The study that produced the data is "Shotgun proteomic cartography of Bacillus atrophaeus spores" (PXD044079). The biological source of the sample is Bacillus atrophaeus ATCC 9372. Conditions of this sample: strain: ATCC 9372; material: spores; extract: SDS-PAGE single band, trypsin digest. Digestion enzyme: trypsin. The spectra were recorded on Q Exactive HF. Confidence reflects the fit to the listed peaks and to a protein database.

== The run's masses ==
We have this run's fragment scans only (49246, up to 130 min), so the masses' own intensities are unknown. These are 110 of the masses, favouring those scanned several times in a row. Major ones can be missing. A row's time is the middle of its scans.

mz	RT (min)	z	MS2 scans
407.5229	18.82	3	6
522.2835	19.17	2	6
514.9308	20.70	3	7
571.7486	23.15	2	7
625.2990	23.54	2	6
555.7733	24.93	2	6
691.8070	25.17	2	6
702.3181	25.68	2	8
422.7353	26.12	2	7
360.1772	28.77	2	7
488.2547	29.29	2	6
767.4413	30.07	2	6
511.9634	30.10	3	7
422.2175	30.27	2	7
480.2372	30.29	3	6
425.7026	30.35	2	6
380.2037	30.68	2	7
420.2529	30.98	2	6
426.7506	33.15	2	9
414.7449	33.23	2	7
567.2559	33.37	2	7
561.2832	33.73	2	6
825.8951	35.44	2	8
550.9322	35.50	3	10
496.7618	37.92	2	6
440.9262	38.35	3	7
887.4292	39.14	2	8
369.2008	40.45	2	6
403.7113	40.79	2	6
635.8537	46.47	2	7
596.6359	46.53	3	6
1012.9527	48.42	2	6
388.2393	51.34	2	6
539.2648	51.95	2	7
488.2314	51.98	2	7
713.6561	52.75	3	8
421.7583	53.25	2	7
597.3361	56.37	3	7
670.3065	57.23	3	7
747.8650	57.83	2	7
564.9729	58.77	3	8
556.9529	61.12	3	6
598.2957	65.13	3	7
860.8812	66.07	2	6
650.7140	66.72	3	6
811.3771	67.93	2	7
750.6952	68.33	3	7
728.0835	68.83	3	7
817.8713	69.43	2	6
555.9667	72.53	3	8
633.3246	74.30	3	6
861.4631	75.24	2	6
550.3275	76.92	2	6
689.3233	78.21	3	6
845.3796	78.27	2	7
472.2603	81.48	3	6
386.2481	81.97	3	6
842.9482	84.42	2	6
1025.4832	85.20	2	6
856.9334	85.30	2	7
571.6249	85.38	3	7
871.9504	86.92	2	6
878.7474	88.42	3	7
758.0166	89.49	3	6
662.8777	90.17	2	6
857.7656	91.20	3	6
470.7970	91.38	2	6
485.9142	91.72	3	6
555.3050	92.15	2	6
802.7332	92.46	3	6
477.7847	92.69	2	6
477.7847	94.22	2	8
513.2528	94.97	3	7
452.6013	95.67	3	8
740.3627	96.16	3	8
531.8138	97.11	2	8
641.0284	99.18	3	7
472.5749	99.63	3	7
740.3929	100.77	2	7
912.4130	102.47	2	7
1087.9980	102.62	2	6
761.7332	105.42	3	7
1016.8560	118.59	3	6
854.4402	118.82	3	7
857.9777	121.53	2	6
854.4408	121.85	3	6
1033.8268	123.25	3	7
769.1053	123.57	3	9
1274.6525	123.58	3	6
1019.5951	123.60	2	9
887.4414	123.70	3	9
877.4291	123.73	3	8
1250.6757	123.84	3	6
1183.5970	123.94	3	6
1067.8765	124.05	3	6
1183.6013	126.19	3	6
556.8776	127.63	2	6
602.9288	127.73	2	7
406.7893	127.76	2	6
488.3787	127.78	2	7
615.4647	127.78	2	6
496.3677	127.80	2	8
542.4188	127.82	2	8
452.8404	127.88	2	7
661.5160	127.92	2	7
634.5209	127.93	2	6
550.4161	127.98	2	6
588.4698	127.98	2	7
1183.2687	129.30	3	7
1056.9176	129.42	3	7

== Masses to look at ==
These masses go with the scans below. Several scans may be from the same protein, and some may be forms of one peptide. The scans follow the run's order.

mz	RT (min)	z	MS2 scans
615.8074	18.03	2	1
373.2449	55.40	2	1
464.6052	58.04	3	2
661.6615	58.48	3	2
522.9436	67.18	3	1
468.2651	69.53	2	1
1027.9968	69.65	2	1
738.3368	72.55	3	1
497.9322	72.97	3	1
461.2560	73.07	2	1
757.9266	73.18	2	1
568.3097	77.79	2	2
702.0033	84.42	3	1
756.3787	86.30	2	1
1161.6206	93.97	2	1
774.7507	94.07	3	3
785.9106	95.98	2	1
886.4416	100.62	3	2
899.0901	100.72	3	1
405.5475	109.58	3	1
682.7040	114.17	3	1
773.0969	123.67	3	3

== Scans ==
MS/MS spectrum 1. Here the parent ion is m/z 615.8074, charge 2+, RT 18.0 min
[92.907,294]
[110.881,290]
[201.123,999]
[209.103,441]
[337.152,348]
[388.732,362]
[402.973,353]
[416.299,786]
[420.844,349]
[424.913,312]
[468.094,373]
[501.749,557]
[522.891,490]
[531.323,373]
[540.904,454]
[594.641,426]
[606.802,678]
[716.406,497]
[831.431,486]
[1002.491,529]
Call: EVGNDNADIRK
Probability correct: 0.99
Alternatives: n/a
Marked peaks:
a2 201.123
y3 416.299
y9++ 501.749
y4 531.323
precursor-H2O++ 606.802
y6 716.406
y7 831.431
y9 1002.491

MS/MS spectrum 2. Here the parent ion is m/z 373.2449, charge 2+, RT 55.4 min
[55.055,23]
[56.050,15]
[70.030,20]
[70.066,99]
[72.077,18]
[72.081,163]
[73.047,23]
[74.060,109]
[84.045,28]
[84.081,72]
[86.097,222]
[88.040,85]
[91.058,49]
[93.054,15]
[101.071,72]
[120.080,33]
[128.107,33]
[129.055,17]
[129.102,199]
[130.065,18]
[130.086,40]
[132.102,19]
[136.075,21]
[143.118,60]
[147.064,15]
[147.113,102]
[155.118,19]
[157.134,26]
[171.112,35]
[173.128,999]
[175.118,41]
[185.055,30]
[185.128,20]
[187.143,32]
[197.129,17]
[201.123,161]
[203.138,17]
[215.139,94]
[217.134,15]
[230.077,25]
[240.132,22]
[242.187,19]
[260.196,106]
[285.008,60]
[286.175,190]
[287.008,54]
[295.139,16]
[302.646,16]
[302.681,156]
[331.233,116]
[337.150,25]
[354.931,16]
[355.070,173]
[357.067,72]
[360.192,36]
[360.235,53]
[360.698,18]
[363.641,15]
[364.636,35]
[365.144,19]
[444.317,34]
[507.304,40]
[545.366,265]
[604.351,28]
Call: TVTLALK
Probability correct: 0.99
Alternatives: n/a
Marked peaks:
V immonium 72.081
a1 74.060
K-NH3 immonium 84.081
L/I immonium 86.097
y1-H2O 129.102
y1-NH3 130.086
y1 147.113
int LA-CO 157.134
a2 173.128
int LA 185.128
int TL-CO 187.143
int TL-H2O 197.129
b2 201.123
int TL 215.139
y2-H2O 242.187
y2 260.196
int TLA 286.175
y3 331.233
y4 444.317
y5 545.366

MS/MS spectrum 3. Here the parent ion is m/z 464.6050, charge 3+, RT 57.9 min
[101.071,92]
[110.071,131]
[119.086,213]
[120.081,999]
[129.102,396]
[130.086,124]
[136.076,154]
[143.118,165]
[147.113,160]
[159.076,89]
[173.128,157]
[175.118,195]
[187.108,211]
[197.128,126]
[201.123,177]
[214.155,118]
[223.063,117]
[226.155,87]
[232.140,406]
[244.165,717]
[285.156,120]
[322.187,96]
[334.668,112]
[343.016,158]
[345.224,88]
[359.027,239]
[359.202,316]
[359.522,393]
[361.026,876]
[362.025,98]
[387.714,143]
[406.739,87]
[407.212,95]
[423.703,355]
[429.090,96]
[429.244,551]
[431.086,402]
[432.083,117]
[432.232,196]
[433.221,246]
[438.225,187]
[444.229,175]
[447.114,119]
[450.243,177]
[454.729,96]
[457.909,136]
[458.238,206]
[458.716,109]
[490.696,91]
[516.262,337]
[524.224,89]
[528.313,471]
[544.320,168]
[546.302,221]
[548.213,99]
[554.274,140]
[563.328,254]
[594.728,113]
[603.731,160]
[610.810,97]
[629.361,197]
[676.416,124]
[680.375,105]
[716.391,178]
Call: QLHALLSTVGQPK
Probability correct: 0.99
Alternatives: n/a
Marked peaks:
a1 101.071
H immonium 110.071
y1-H2O 129.102
y1-NH3 130.086
y1 147.113
a2 214.155
y2-H2O 226.155
y2 244.165
int VGQ 285.156
int LHA 322.187
y4 429.244
b4-H2O 432.232
b4-NH3 433.221
b4 450.243
y5 528.313
b5-NH3 546.302
b5 563.328
y6 629.361
b6 676.416
y7 716.391

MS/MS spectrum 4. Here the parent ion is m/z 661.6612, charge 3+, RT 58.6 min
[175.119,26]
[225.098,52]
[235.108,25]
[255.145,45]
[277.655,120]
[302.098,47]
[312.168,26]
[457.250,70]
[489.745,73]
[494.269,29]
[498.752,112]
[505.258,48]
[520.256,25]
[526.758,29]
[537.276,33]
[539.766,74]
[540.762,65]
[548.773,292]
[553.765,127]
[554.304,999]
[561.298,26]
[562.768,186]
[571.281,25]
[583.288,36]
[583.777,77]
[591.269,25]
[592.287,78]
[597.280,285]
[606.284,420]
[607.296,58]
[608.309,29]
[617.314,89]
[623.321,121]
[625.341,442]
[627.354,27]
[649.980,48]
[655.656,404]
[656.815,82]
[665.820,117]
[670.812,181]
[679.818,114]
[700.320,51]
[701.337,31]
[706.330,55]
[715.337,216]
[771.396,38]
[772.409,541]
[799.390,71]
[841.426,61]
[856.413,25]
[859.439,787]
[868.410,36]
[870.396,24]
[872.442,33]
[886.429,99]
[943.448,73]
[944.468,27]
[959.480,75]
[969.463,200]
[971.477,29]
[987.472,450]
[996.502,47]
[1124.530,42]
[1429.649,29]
Call: DGELREVSTHSFAPGAGPR
Probability correct: 0.99
Alternatives: n/a
Marked peaks:
y1 175.119
int HS 225.098
int SF 235.108
y2-NH3 255.145
y6++ 277.655
b3 302.098
y3-NH3 312.168
y5 457.250
y10-H2O++ 489.745
y10++ 498.752
y6-NH3 537.276
y11-NH3++ 540.762
b10-H2O++ 553.765
y6 554.304
y16+++ 561.298
b10++ 562.768
b5 571.281
b11-H2O++ 597.280
b11++ 606.284
y7-NH3 608.309
y18+++ 623.321
y7 625.341
precursor-H2O+++ 655.656
b12-H2O++ 670.812
b12++ 679.818
b6 700.320
b13-H2O++ 706.330
b13++ 715.337
a7 771.396
y8 772.409
b7 799.390
y9 859.439
b8-H2O 868.410
b8 886.429
a9 959.480
b9-H2O 969.463
b9 987.472
y10 996.502
b10 1124.530

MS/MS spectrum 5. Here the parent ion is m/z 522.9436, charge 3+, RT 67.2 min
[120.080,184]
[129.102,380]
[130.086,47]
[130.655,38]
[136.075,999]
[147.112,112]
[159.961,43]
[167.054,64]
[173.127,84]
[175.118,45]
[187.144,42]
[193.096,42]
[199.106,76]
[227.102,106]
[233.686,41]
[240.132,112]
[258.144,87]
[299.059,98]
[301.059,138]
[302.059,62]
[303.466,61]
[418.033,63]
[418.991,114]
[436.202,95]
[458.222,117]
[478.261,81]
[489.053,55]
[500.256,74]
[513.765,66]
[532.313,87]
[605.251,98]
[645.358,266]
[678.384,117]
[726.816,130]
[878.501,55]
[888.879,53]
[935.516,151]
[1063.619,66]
Call: GGYPEKGSLSLMTVK
Probability correct: 0.99
Alternatives: n/a
Marked peaks:
y1-H2O 129.102
y1-NH3 130.086
Y immonium 136.075
y1 147.112
int PE-CO 199.106
int PE 227.102
int EK-H2O 240.132
int EK 258.144
y4 478.261
y10++ 532.313
y12++ 645.358
y6 678.384
y8 878.501
y9 935.516
y10 1063.619

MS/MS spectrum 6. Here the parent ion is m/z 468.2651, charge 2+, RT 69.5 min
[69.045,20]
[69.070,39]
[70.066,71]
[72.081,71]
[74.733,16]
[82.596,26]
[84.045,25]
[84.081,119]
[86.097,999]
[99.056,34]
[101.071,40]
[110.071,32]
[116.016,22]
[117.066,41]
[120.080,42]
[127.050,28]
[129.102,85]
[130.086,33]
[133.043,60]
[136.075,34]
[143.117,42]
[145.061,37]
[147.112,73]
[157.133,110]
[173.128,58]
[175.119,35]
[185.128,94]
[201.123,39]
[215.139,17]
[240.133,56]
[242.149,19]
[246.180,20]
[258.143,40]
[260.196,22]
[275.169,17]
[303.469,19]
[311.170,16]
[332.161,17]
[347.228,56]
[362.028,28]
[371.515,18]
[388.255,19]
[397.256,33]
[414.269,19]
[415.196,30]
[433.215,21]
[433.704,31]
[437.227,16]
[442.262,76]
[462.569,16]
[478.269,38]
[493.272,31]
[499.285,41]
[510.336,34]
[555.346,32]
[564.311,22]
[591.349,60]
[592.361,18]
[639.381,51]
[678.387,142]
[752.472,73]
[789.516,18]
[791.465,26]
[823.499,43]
Relative to scan 5, this peptide measures about 631.29 Da lighter. Shared peaks include scan 5's y1, y4 and y6.
Call: GSLSLMTVK
Probability correct: 0.99
Alternatives: n/a
Marked peaks:
V immonium 72.081
K-NH3 immonium 84.081
L/I immonium 86.097
a2 117.066
b2-H2O 127.050
y1-H2O 129.102
y1-NH3 130.086
b2 145.061
y1 147.112
int SL-CO 173.128
int SL 201.123
b3-H2O 240.133
y2 246.180
b3 258.143
int SLM 332.161
y3 347.228
y4 478.269
y5 591.349
y6 678.387
y7 791.465
Probably co-isolated: IAIELHLK, charge 2, m/z 468.80; its peaks: b2 185.128, y2 260.196, y3 397.256, y4 510.336, y5 639.381, y7 823.499

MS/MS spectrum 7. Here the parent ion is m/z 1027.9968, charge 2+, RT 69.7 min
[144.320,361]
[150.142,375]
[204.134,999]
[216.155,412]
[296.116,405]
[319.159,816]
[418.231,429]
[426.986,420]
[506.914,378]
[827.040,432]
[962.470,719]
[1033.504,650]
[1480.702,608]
Call: TDETKGYNIAGTGTIDVDGK
Probability correct: 0.90
Alternatives: n/a
Marked peaks:
y2 204.134
y3 319.159
y4 418.231
y10 962.470
y11 1033.504
y15 1480.702

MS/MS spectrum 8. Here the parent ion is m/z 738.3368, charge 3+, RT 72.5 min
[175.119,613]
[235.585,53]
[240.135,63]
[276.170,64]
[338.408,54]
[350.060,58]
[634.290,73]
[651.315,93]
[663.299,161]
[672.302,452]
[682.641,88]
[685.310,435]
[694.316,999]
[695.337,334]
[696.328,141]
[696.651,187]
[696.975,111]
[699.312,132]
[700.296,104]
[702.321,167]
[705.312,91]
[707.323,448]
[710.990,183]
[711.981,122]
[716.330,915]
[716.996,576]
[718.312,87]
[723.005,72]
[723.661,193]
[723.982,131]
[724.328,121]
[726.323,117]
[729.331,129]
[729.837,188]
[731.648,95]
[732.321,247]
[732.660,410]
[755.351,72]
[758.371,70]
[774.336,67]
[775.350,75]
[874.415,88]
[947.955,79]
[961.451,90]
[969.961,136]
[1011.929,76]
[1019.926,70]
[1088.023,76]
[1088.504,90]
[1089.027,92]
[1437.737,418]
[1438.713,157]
Call: no confident match

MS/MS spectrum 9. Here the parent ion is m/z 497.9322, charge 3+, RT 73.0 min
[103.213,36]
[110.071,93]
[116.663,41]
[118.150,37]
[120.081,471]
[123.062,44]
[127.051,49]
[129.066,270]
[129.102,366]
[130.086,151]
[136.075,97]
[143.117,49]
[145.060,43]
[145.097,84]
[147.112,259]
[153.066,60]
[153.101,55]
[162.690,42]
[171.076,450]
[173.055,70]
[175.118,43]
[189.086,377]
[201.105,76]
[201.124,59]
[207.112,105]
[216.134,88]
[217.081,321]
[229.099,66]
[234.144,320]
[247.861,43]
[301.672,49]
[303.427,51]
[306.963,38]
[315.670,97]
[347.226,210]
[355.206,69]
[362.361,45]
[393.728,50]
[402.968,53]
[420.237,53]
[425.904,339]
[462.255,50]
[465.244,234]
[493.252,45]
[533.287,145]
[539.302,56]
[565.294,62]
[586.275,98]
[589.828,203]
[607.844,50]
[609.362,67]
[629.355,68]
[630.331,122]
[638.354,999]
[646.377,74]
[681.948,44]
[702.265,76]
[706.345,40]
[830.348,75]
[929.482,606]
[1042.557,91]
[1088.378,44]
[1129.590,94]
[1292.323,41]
Call: TDPTRFQIADISK
Probability correct: 0.99
Alternatives: n/a
Marked peaks:
F immonium 120.081
y1-H2O 129.102
y1-NH3 130.086
y1 147.112
a2 189.086
int IS 201.124
y2-H2O 216.134
b2 217.081
y2 234.144
y3 347.226
int PTR 355.206
y11+++ 425.904
y4 462.255
y5 533.287
y9++ 539.302
y10++ 589.828
y6-NH3 629.355
int PTRFQ 630.331
y11++ 638.354
y6 646.377

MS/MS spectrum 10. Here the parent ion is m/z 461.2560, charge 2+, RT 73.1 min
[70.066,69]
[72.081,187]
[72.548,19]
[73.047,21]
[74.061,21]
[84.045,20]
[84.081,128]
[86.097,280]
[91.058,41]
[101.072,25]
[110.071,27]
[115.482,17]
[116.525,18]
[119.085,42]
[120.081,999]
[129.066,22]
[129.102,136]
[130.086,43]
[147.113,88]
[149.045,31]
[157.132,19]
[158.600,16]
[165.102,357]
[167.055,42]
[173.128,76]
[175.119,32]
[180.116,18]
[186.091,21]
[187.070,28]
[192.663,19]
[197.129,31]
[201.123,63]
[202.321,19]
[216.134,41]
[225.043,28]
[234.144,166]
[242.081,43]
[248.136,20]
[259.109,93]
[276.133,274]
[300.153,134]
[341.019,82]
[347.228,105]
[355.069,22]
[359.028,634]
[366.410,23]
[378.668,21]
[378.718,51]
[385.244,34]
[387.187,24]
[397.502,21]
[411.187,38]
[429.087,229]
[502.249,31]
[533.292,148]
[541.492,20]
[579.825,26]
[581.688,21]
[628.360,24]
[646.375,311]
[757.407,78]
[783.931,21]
Compared with scan 9, this peptide measures about 570.28 Da lighter. Shared peaks include scan 9's y1, y2, y3, y5 and y6.
Call: FQIADISK
Probability correct: 0.99
Alternatives: n/a
Marked peaks:
Q-NH3 immonium 84.045
K-NH3 immonium 84.081
L/I immonium 86.097
Q immonium 101.072
F immonium 120.081
y1-H2O 129.102
y1-NH3 130.086
y1 147.113
int IS-CO 173.128
int AD 187.070
int IS 201.123
y2-H2O 216.134
y2 234.144
a2 248.136
b2-NH3 259.109
b2 276.133
int IAD 300.153
y3 347.228
y7-H2O++ 378.718
int ADIS 387.187
y5 533.292
y6-H2O 628.360
y6 646.375
y7-NH3 757.407

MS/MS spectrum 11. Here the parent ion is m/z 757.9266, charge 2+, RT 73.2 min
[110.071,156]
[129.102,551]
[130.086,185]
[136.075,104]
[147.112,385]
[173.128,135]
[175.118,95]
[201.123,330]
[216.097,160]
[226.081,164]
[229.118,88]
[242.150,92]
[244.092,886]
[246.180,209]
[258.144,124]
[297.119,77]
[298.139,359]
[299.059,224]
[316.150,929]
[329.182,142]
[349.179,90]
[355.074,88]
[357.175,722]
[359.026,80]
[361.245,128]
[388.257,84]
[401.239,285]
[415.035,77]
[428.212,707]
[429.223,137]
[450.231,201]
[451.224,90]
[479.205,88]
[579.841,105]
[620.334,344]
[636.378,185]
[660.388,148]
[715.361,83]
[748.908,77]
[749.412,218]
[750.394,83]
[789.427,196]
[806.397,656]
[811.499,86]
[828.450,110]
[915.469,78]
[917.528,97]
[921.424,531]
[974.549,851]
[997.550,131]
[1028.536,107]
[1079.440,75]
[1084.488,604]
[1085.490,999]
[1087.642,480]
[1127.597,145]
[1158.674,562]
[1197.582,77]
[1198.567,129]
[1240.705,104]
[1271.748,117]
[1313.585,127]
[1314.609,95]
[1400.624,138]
Call: NELAIGKEGLETLK
Probability correct: 0.99
Alternatives: n/a
Marked peaks:
y1-H2O 129.102
y1-NH3 130.086
y1 147.112
a2 216.097
b2-H2O 226.081
int AIG 242.150
b2 244.092
int KE 258.144
a3 329.182
b3 357.175
y3 361.245
b4 428.212
y11++ 579.841
y12++ 636.378
y6 660.388
precursor-H2O++ 748.908
precursor-NH3++ 749.412
y7 789.427
y8 917.528
y9 974.549
y10 1087.642
y11 1158.674
y12 1271.748
Probably co-isolated: ISDIYDGEGITSSR, charge 2, m/z 756.86; its peaks: y1 175.118, b2 201.123, b3 316.150, y3 349.179, y4 450.231, y6 620.334, y8 806.397, y9 921.424, y10 1084.488

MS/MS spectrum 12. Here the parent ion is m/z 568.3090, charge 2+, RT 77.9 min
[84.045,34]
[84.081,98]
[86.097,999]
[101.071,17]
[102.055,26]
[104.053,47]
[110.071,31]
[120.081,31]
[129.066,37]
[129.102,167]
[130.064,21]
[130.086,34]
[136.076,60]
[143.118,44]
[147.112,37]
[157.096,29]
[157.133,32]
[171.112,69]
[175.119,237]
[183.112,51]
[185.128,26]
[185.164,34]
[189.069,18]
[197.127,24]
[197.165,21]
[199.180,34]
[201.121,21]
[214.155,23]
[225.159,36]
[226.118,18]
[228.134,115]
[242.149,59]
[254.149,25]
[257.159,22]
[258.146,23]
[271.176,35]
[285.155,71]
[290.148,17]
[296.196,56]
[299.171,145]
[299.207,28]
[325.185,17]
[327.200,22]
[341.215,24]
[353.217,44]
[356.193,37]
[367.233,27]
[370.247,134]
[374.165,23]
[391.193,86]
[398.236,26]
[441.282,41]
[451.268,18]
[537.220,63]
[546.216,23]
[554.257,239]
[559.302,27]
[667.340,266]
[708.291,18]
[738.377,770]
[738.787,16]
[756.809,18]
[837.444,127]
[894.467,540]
Call: AGIGVALYTDR
Probability correct: 0.99
Alternatives: n/a
Marked peaks:
L/I immonium 86.097
a2 101.071
b2 129.066
int GV-CO 129.102
Y immonium 136.076
int GI-CO 143.118
int GV 157.096
int AL-CO 157.133
int GI 171.112
y1 175.119
int AL 185.128
a3 214.155
int GIG 228.134
b3 242.149
a4 271.176
y2 290.148
b4 299.171
int GIGV 327.200
int IGVA 341.215
a5 370.247
y3-NH3 374.165
y3 391.193
b5 398.236
b6-H2O 451.268
y4 554.257
precursor-H2O++ 559.302
y5 667.340
y6 738.377
y7 837.444
y8 894.467

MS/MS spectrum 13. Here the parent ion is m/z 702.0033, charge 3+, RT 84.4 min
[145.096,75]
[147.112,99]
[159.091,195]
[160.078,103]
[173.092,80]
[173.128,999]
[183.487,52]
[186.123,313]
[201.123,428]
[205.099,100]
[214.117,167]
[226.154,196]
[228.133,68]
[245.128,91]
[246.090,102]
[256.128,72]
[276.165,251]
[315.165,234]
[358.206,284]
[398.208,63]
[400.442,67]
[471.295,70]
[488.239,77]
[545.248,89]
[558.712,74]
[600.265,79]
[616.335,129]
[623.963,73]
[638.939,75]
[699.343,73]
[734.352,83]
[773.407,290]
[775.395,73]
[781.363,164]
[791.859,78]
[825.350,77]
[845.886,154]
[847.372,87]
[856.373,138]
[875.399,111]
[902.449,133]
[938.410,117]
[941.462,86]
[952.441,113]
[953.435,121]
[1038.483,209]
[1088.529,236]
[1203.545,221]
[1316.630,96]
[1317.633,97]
Call: TVNVEGGMLDWEGETKPKN
Probability correct: 0.99
Alternatives: n/a
Marked peaks:
W immonium 159.091
a2 173.128
int VN-CO 186.123
b2 201.123
int VN 214.117
int KP 226.154
int ML 245.128
int GGM 246.090
b3 315.165
y3 358.206
y7 773.407
y14++ 781.363
y15++ 845.886
y8 902.449
y17++ 952.441
y9 1088.529
y10 1203.545
y11 1316.630
y11 13C 1317.633

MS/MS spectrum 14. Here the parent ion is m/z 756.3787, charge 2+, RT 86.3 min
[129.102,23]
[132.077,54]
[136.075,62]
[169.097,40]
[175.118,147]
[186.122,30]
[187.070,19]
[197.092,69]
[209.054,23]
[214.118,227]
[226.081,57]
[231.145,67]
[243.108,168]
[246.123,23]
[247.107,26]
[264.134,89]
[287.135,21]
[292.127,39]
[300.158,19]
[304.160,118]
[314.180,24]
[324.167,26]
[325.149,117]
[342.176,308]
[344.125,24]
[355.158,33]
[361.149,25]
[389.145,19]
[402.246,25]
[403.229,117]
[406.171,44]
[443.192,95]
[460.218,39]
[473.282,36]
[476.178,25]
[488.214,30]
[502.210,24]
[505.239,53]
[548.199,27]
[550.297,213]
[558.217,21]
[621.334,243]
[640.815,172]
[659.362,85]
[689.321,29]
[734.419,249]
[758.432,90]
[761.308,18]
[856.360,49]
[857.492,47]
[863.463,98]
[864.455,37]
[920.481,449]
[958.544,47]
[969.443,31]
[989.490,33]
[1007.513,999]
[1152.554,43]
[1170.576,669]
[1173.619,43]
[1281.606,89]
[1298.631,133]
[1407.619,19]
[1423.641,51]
Call: VNQYSGELAFVER
Probability correct: 0.99
Alternatives: n/a
Marked peaks:
Y immonium 136.075
y1 175.118
a2 186.122
int GE 187.070
b2-NH3 197.092
b2 214.118
int NQ 243.108
int QY-CO 264.134
y2-NH3 287.135
int QY 292.127
y2 304.160
a3 314.180
b3-H2O 324.167
b3-NH3 325.149
b3 342.176
y3 403.229
int NQY 406.171
b4-NH3 488.214
b4 505.239
y4 550.297
y5 621.334
y11-H2O++ 640.815
y6 734.419
b7-NH3 761.308
y7 863.463
y8 920.481
y9 1007.513
y10-H2O 1152.554
y10 1170.576
y11-NH3 1281.606
y11 1298.631

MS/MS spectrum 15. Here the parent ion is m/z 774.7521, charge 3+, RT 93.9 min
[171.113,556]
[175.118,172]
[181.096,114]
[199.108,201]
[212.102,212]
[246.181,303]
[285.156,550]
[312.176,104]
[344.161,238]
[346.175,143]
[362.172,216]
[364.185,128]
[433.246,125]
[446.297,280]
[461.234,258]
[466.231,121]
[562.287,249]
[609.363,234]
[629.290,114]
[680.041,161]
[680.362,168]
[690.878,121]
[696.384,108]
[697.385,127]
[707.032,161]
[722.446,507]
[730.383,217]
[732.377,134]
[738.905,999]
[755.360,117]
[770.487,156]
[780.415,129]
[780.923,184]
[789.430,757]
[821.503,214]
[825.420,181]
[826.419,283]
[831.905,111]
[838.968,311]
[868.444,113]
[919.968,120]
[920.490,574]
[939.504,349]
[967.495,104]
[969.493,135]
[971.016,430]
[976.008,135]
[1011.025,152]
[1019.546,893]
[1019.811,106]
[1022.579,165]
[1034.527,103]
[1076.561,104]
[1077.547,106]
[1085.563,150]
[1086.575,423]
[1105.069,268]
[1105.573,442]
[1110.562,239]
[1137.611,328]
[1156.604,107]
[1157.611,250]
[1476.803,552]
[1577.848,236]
Call: LGNPTYVTPNKDNSVLYSIVK
Probability correct: 0.99
Alternatives: n/a
Marked peaks:
b2 171.113
int PT-H2O 181.096
int PT 199.108
int NP 212.102
y2 246.181
b3 285.156
int PTY-H2O 344.161
int TYV-H2O 346.175
int PTY 362.172
int TYV 364.185
y4 446.297
b5-NH3 466.231
int PTYVT 562.287
y5 609.363
b6-NH3 629.290
y6 722.446
y13-NH3++ 730.383
y13++ 738.905
y14-H2O++ 780.415
y14-NH3++ 780.923
y14++ 789.430
y7 821.503
y15++ 838.968
y16++ 920.490
y17++ 971.016
y18-NH3++ 1011.025
y18++ 1019.546
y9 1022.579
y19++ 1076.561
y20++ 1105.069
y10 1137.611
y13 1476.803
y14 1577.848
Probably co-isolated: FNQAFIEAIAEHR, charge 2, m/z 773.40; its peaks: y1 175.118, y2 312.176, y7 825.420, b9 1034.527, b10 1105.573, y10 1156.604

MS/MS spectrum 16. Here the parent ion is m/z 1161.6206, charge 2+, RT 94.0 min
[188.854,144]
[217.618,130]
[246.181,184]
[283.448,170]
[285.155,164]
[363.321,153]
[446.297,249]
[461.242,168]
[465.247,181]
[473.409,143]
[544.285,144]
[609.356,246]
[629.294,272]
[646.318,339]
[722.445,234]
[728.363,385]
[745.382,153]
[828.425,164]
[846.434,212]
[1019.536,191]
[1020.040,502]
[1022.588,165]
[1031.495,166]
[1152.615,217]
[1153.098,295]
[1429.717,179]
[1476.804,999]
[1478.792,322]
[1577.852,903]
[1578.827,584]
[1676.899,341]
The same neutral mass as scan 15, in a different charge state and at about the same time. Recurring here: scan 15's y2, y4, y5, y6, y9, y13, y14 and y18++.
Call: LGNPTYVTPNKDNSVLYSIVK
Probability correct: 0.90
Alternatives: n/a
Marked peaks:
y2 246.181
b3 285.155
y4 446.297
int PTYV 461.242
b5-H2O 465.247
y5 609.356
b6-NH3 629.294
b6 646.318
y6 722.445
b7-NH3 728.363
b7 745.382
b8-H2O 828.425
b8 846.434
y18++ 1019.536
y9 1022.588
precursor-H2O++ 1152.615
precursor-NH3++ 1153.098
y13 1476.804
y14 1577.852
y15 1676.899

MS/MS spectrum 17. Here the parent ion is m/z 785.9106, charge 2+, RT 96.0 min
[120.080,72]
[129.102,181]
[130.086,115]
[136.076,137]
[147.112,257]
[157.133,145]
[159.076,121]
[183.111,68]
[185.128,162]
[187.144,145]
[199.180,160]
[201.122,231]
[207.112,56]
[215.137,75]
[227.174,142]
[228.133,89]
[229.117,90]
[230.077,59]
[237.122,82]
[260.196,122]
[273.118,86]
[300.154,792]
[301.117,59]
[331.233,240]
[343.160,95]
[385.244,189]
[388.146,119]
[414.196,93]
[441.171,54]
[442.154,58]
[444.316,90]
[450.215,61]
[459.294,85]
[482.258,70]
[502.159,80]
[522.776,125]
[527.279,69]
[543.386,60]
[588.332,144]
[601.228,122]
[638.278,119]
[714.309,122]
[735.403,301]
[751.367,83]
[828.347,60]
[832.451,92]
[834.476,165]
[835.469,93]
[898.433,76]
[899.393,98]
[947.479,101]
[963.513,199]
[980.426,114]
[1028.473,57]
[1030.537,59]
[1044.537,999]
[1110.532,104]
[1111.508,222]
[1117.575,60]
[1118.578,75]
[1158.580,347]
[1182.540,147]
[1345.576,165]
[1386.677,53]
Call: IADINPDC[Carbamidomethyl]EVIALK
Probability correct: 0.99
Alternatives: n/a
Marked peaks:
y1-H2O 129.102
y1-NH3 130.086
y1 147.112
a2 157.133
b2 185.128
int DI-CO 201.122
int IN 228.133
int DI 229.117
y2 260.196
b3 300.154
y3 331.233
int DIN 343.160
int ADIN 414.196
y4 444.316
int PDC[Carbamidomethyl]E 502.159
y9++ 522.776
b5 527.279
y5 543.386
int PDC[Carbamidomethyl]EV 601.228
int PDC[Carbamidomethyl]EVI 714.309
y7 832.451
b8 899.393
y8 947.479
y9 1044.537
y10 1158.580
y12 1386.677
Probably co-isolated: TGNDAM[Oxidation]EVFEQALK, charge 2, m/z 784.87; its peaks: b2 159.076, b3 273.118, b4 388.146, y4 459.294, y5 588.332, y6 735.403, y7 834.476, y8 963.513

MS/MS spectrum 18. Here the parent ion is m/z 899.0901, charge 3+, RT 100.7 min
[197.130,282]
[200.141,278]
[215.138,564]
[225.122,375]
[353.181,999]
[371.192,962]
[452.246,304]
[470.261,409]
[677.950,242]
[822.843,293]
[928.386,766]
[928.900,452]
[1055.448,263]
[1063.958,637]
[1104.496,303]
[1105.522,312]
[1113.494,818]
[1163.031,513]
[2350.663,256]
Call: EIQVVSALPDDFTDNSQGSAIHVSK + a calcium ion in place of two protons (+37.947 Da) (site open)
Probability correct: 0.40
Alternatives: n/a
Marked peaks:
a2 215.138
b2-H2O 225.122
b3-H2O 353.181
b3 371.192
b4-H2O 452.246
b4 470.261
y17++ 928.386
y20-NH3++ 1055.448
y20++ 1063.958
y21-H2O++ 1104.496
y21++ 1113.494
y22++ 1163.031

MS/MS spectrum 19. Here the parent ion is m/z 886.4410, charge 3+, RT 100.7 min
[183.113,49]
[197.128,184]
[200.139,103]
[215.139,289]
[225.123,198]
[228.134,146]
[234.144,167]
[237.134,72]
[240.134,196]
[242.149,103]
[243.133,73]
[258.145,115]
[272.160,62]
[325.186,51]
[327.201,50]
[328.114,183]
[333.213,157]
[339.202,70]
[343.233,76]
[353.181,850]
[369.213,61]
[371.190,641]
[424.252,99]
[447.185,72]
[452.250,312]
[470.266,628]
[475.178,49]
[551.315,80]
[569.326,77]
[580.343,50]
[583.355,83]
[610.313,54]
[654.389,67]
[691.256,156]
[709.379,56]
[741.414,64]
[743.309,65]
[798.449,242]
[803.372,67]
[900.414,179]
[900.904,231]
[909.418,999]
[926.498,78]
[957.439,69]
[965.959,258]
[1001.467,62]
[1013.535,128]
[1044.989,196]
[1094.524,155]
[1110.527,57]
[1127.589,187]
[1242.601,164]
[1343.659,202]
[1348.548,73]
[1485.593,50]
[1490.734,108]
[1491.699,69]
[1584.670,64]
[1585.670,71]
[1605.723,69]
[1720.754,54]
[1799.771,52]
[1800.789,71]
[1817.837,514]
Call: EIQVVSALPDDFTDNSQGSAIHVSK
Probability correct: 0.99
Alternatives: n/a
Marked peaks:
int QV-CO 200.139
a2 215.139
b2-H2O 225.123
int QV 228.134
y2 234.144
int HV 237.134
int VSA-H2O 240.134
int IQ 242.149
b2 243.133
int VSA 258.145
int SAL 272.160
int QVV 327.201
int PDD 328.114
y3 333.213
b3-H2O 353.181
int SALP 369.213
b3 371.190
b4-H2O 452.250
b4 470.266
int PDDF 475.178
b5-H2O 551.315
b5 569.326
y5 583.355
y6 654.389
int PDDFTD 691.256
b7-H2O 709.379
y7 741.414
y8 798.449
y15++ 803.372
y17-H2O++ 900.414
y17-NH3++ 900.904
y17++ 909.418
y9 926.498
y18-NH3++ 957.439
y18++ 965.959
y19++ 1001.467
y10 1013.535
y20++ 1044.989
y21++ 1094.524
y11 1127.589
y12 1242.601
y13 1343.659
y14 1490.734
y15 1605.723
y16 1720.754
y17-NH3 1800.789
y17 1817.837

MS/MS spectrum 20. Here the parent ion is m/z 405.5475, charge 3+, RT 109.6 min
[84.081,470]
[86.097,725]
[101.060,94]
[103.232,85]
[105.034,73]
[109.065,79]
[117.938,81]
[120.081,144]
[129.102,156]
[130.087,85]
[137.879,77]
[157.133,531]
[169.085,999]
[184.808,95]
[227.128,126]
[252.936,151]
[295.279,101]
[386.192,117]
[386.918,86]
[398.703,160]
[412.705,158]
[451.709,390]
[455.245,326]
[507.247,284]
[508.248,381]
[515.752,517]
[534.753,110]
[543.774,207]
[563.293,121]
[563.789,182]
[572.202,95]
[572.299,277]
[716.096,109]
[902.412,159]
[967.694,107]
Call: none found

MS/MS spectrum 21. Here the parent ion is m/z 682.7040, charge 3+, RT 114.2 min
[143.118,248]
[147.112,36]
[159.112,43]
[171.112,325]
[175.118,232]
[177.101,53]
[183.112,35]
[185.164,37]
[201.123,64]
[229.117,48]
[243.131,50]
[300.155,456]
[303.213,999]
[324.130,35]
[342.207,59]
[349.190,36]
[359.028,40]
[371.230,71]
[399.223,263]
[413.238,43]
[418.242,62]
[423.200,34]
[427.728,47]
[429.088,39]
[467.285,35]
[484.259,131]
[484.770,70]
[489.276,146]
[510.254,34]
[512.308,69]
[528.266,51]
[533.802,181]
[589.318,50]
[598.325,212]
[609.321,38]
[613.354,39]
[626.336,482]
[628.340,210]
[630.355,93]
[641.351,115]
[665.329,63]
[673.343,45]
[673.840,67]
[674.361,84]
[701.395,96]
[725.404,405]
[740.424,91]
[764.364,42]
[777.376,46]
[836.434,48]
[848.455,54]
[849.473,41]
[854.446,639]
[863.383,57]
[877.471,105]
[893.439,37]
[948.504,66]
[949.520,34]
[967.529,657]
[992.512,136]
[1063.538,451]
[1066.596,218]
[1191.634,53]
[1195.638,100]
Call: NSTVAVLGVGGVGSFAAEALAR
Probability correct: 0.60
Alternatives: n/a
Marked peaks:
y1 175.118
y6 630.355
y7 701.395
y8 848.455
y10 992.512

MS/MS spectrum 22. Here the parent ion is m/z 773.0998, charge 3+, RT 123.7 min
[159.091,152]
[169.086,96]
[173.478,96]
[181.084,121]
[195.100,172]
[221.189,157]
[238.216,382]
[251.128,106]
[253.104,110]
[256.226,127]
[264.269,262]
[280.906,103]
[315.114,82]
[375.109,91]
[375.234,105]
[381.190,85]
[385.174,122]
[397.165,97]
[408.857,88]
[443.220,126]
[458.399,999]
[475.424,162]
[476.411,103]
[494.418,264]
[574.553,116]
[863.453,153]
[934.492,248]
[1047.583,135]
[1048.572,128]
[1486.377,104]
Call: unknown

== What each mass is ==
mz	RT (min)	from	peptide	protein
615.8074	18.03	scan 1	EVGNDNADIRK	THIF-type NAD/FAD binding fold domain-containing protein (A0ABN3ZBT4)
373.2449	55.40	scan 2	TVTLALK	endopeptidase La (A0ABM5LW87)
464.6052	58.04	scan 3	QLHALLSTVGQPK	THIF-type NAD/FAD binding fold domain-containing protein (A0ABN3ZBT4)
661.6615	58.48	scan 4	DGELREVSTHSFAPGAGPR	6-phosphogluconolactonase (A0ABN3Z899)
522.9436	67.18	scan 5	GGYPEKGSLSLMTVK	endopeptidase La (A0ABM5LW87)
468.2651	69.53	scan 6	GSLSLMTVK	endopeptidase La (A0ABM5LW87)
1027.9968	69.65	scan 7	TDETKGYNIAGTGTIDVDGK	endopeptidase La (A0ABM5LW87)
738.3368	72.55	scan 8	unassigned	-
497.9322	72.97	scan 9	TDPTRFQIADISK	THIF-type NAD/FAD binding fold domain-containing protein (A0ABN3ZBT4)
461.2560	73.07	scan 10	FQIADISK	THIF-type NAD/FAD binding fold domain-containing protein (A0ABN3ZBT4)
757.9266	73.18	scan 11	NELAIGKEGLETLK	THIF-type NAD/FAD binding fold domain-containing protein (A0ABN3ZBT4)
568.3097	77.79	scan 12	AGIGVALYTDR	endopeptidase La (A0ABM5LW87)
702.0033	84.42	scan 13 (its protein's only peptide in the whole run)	TVNVEGGMLDWEGETKPKN	YtwF (A0ABM5M0H9) (rests on one peptide)
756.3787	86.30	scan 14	VNQYSGELAFVER	6-phosphogluconolactonase (A0ABN3Z899)
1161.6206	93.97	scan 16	LGNPTYVTPNKDNSVLYSIVK	6-phosphogluconolactonase (A0ABN3Z899)
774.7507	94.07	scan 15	LGNPTYVTPNKDNSVLYSIVK	6-phosphogluconolactonase (A0ABN3Z899)
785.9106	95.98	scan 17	IADINPDC[Carbamidomethyl]EVIALK	THIF-type NAD/FAD binding fold domain-containing protein (A0ABN3ZBT4)
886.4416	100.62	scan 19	EIQVVSALPDDFTDNSQGSAIHVSK	6-phosphogluconolactonase (A0ABN3Z899)
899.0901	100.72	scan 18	EIQVVSALPDDFTDNSQGSAIHVSK + a calcium ion in place of two protons (+37.947 Da) (site open) (only a guess)	6-phosphogluconolactonase (A0ABN3Z899), if the peptide is right
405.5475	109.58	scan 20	unassigned	-
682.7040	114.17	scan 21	NSTVAVLGVGGVGSFAAEALAR (uncertain)	THIF-type NAD/FAD binding fold domain-containing protein (A0ABN3ZBT4), if the peptide is right
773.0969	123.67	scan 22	unassigned	-

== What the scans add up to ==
- Scans 1, 3, 9, 10, 11 and 17: 6 peptides of THIF-type NAD/FAD binding fold domain-containing protein (BATR1942_11495, A0ABN3ZBT4). These scans cover residues 8-21, 65-77, 85-98, 151-163 and 205-215 of its 254 residues. Scan 21 may belong here too.
- Scans 2, 5, 6, 7 and 12: 5 peptides of endopeptidase La (BATR1942_05310, A0ABM5LW87). These scans cover residues 48-62, 192-198, 207-217 and 252-271 of its 343 residues.
- Scans 4, 14, 15, 16 and 19: 4 peptides of 6-phosphogluconolactonase (BATR1942_04190, A0ABN3Z899). These scans cover residues 40-60, 177-195, 230-254 and 274-286 of its 349 residues. Scan 18 may belong here too.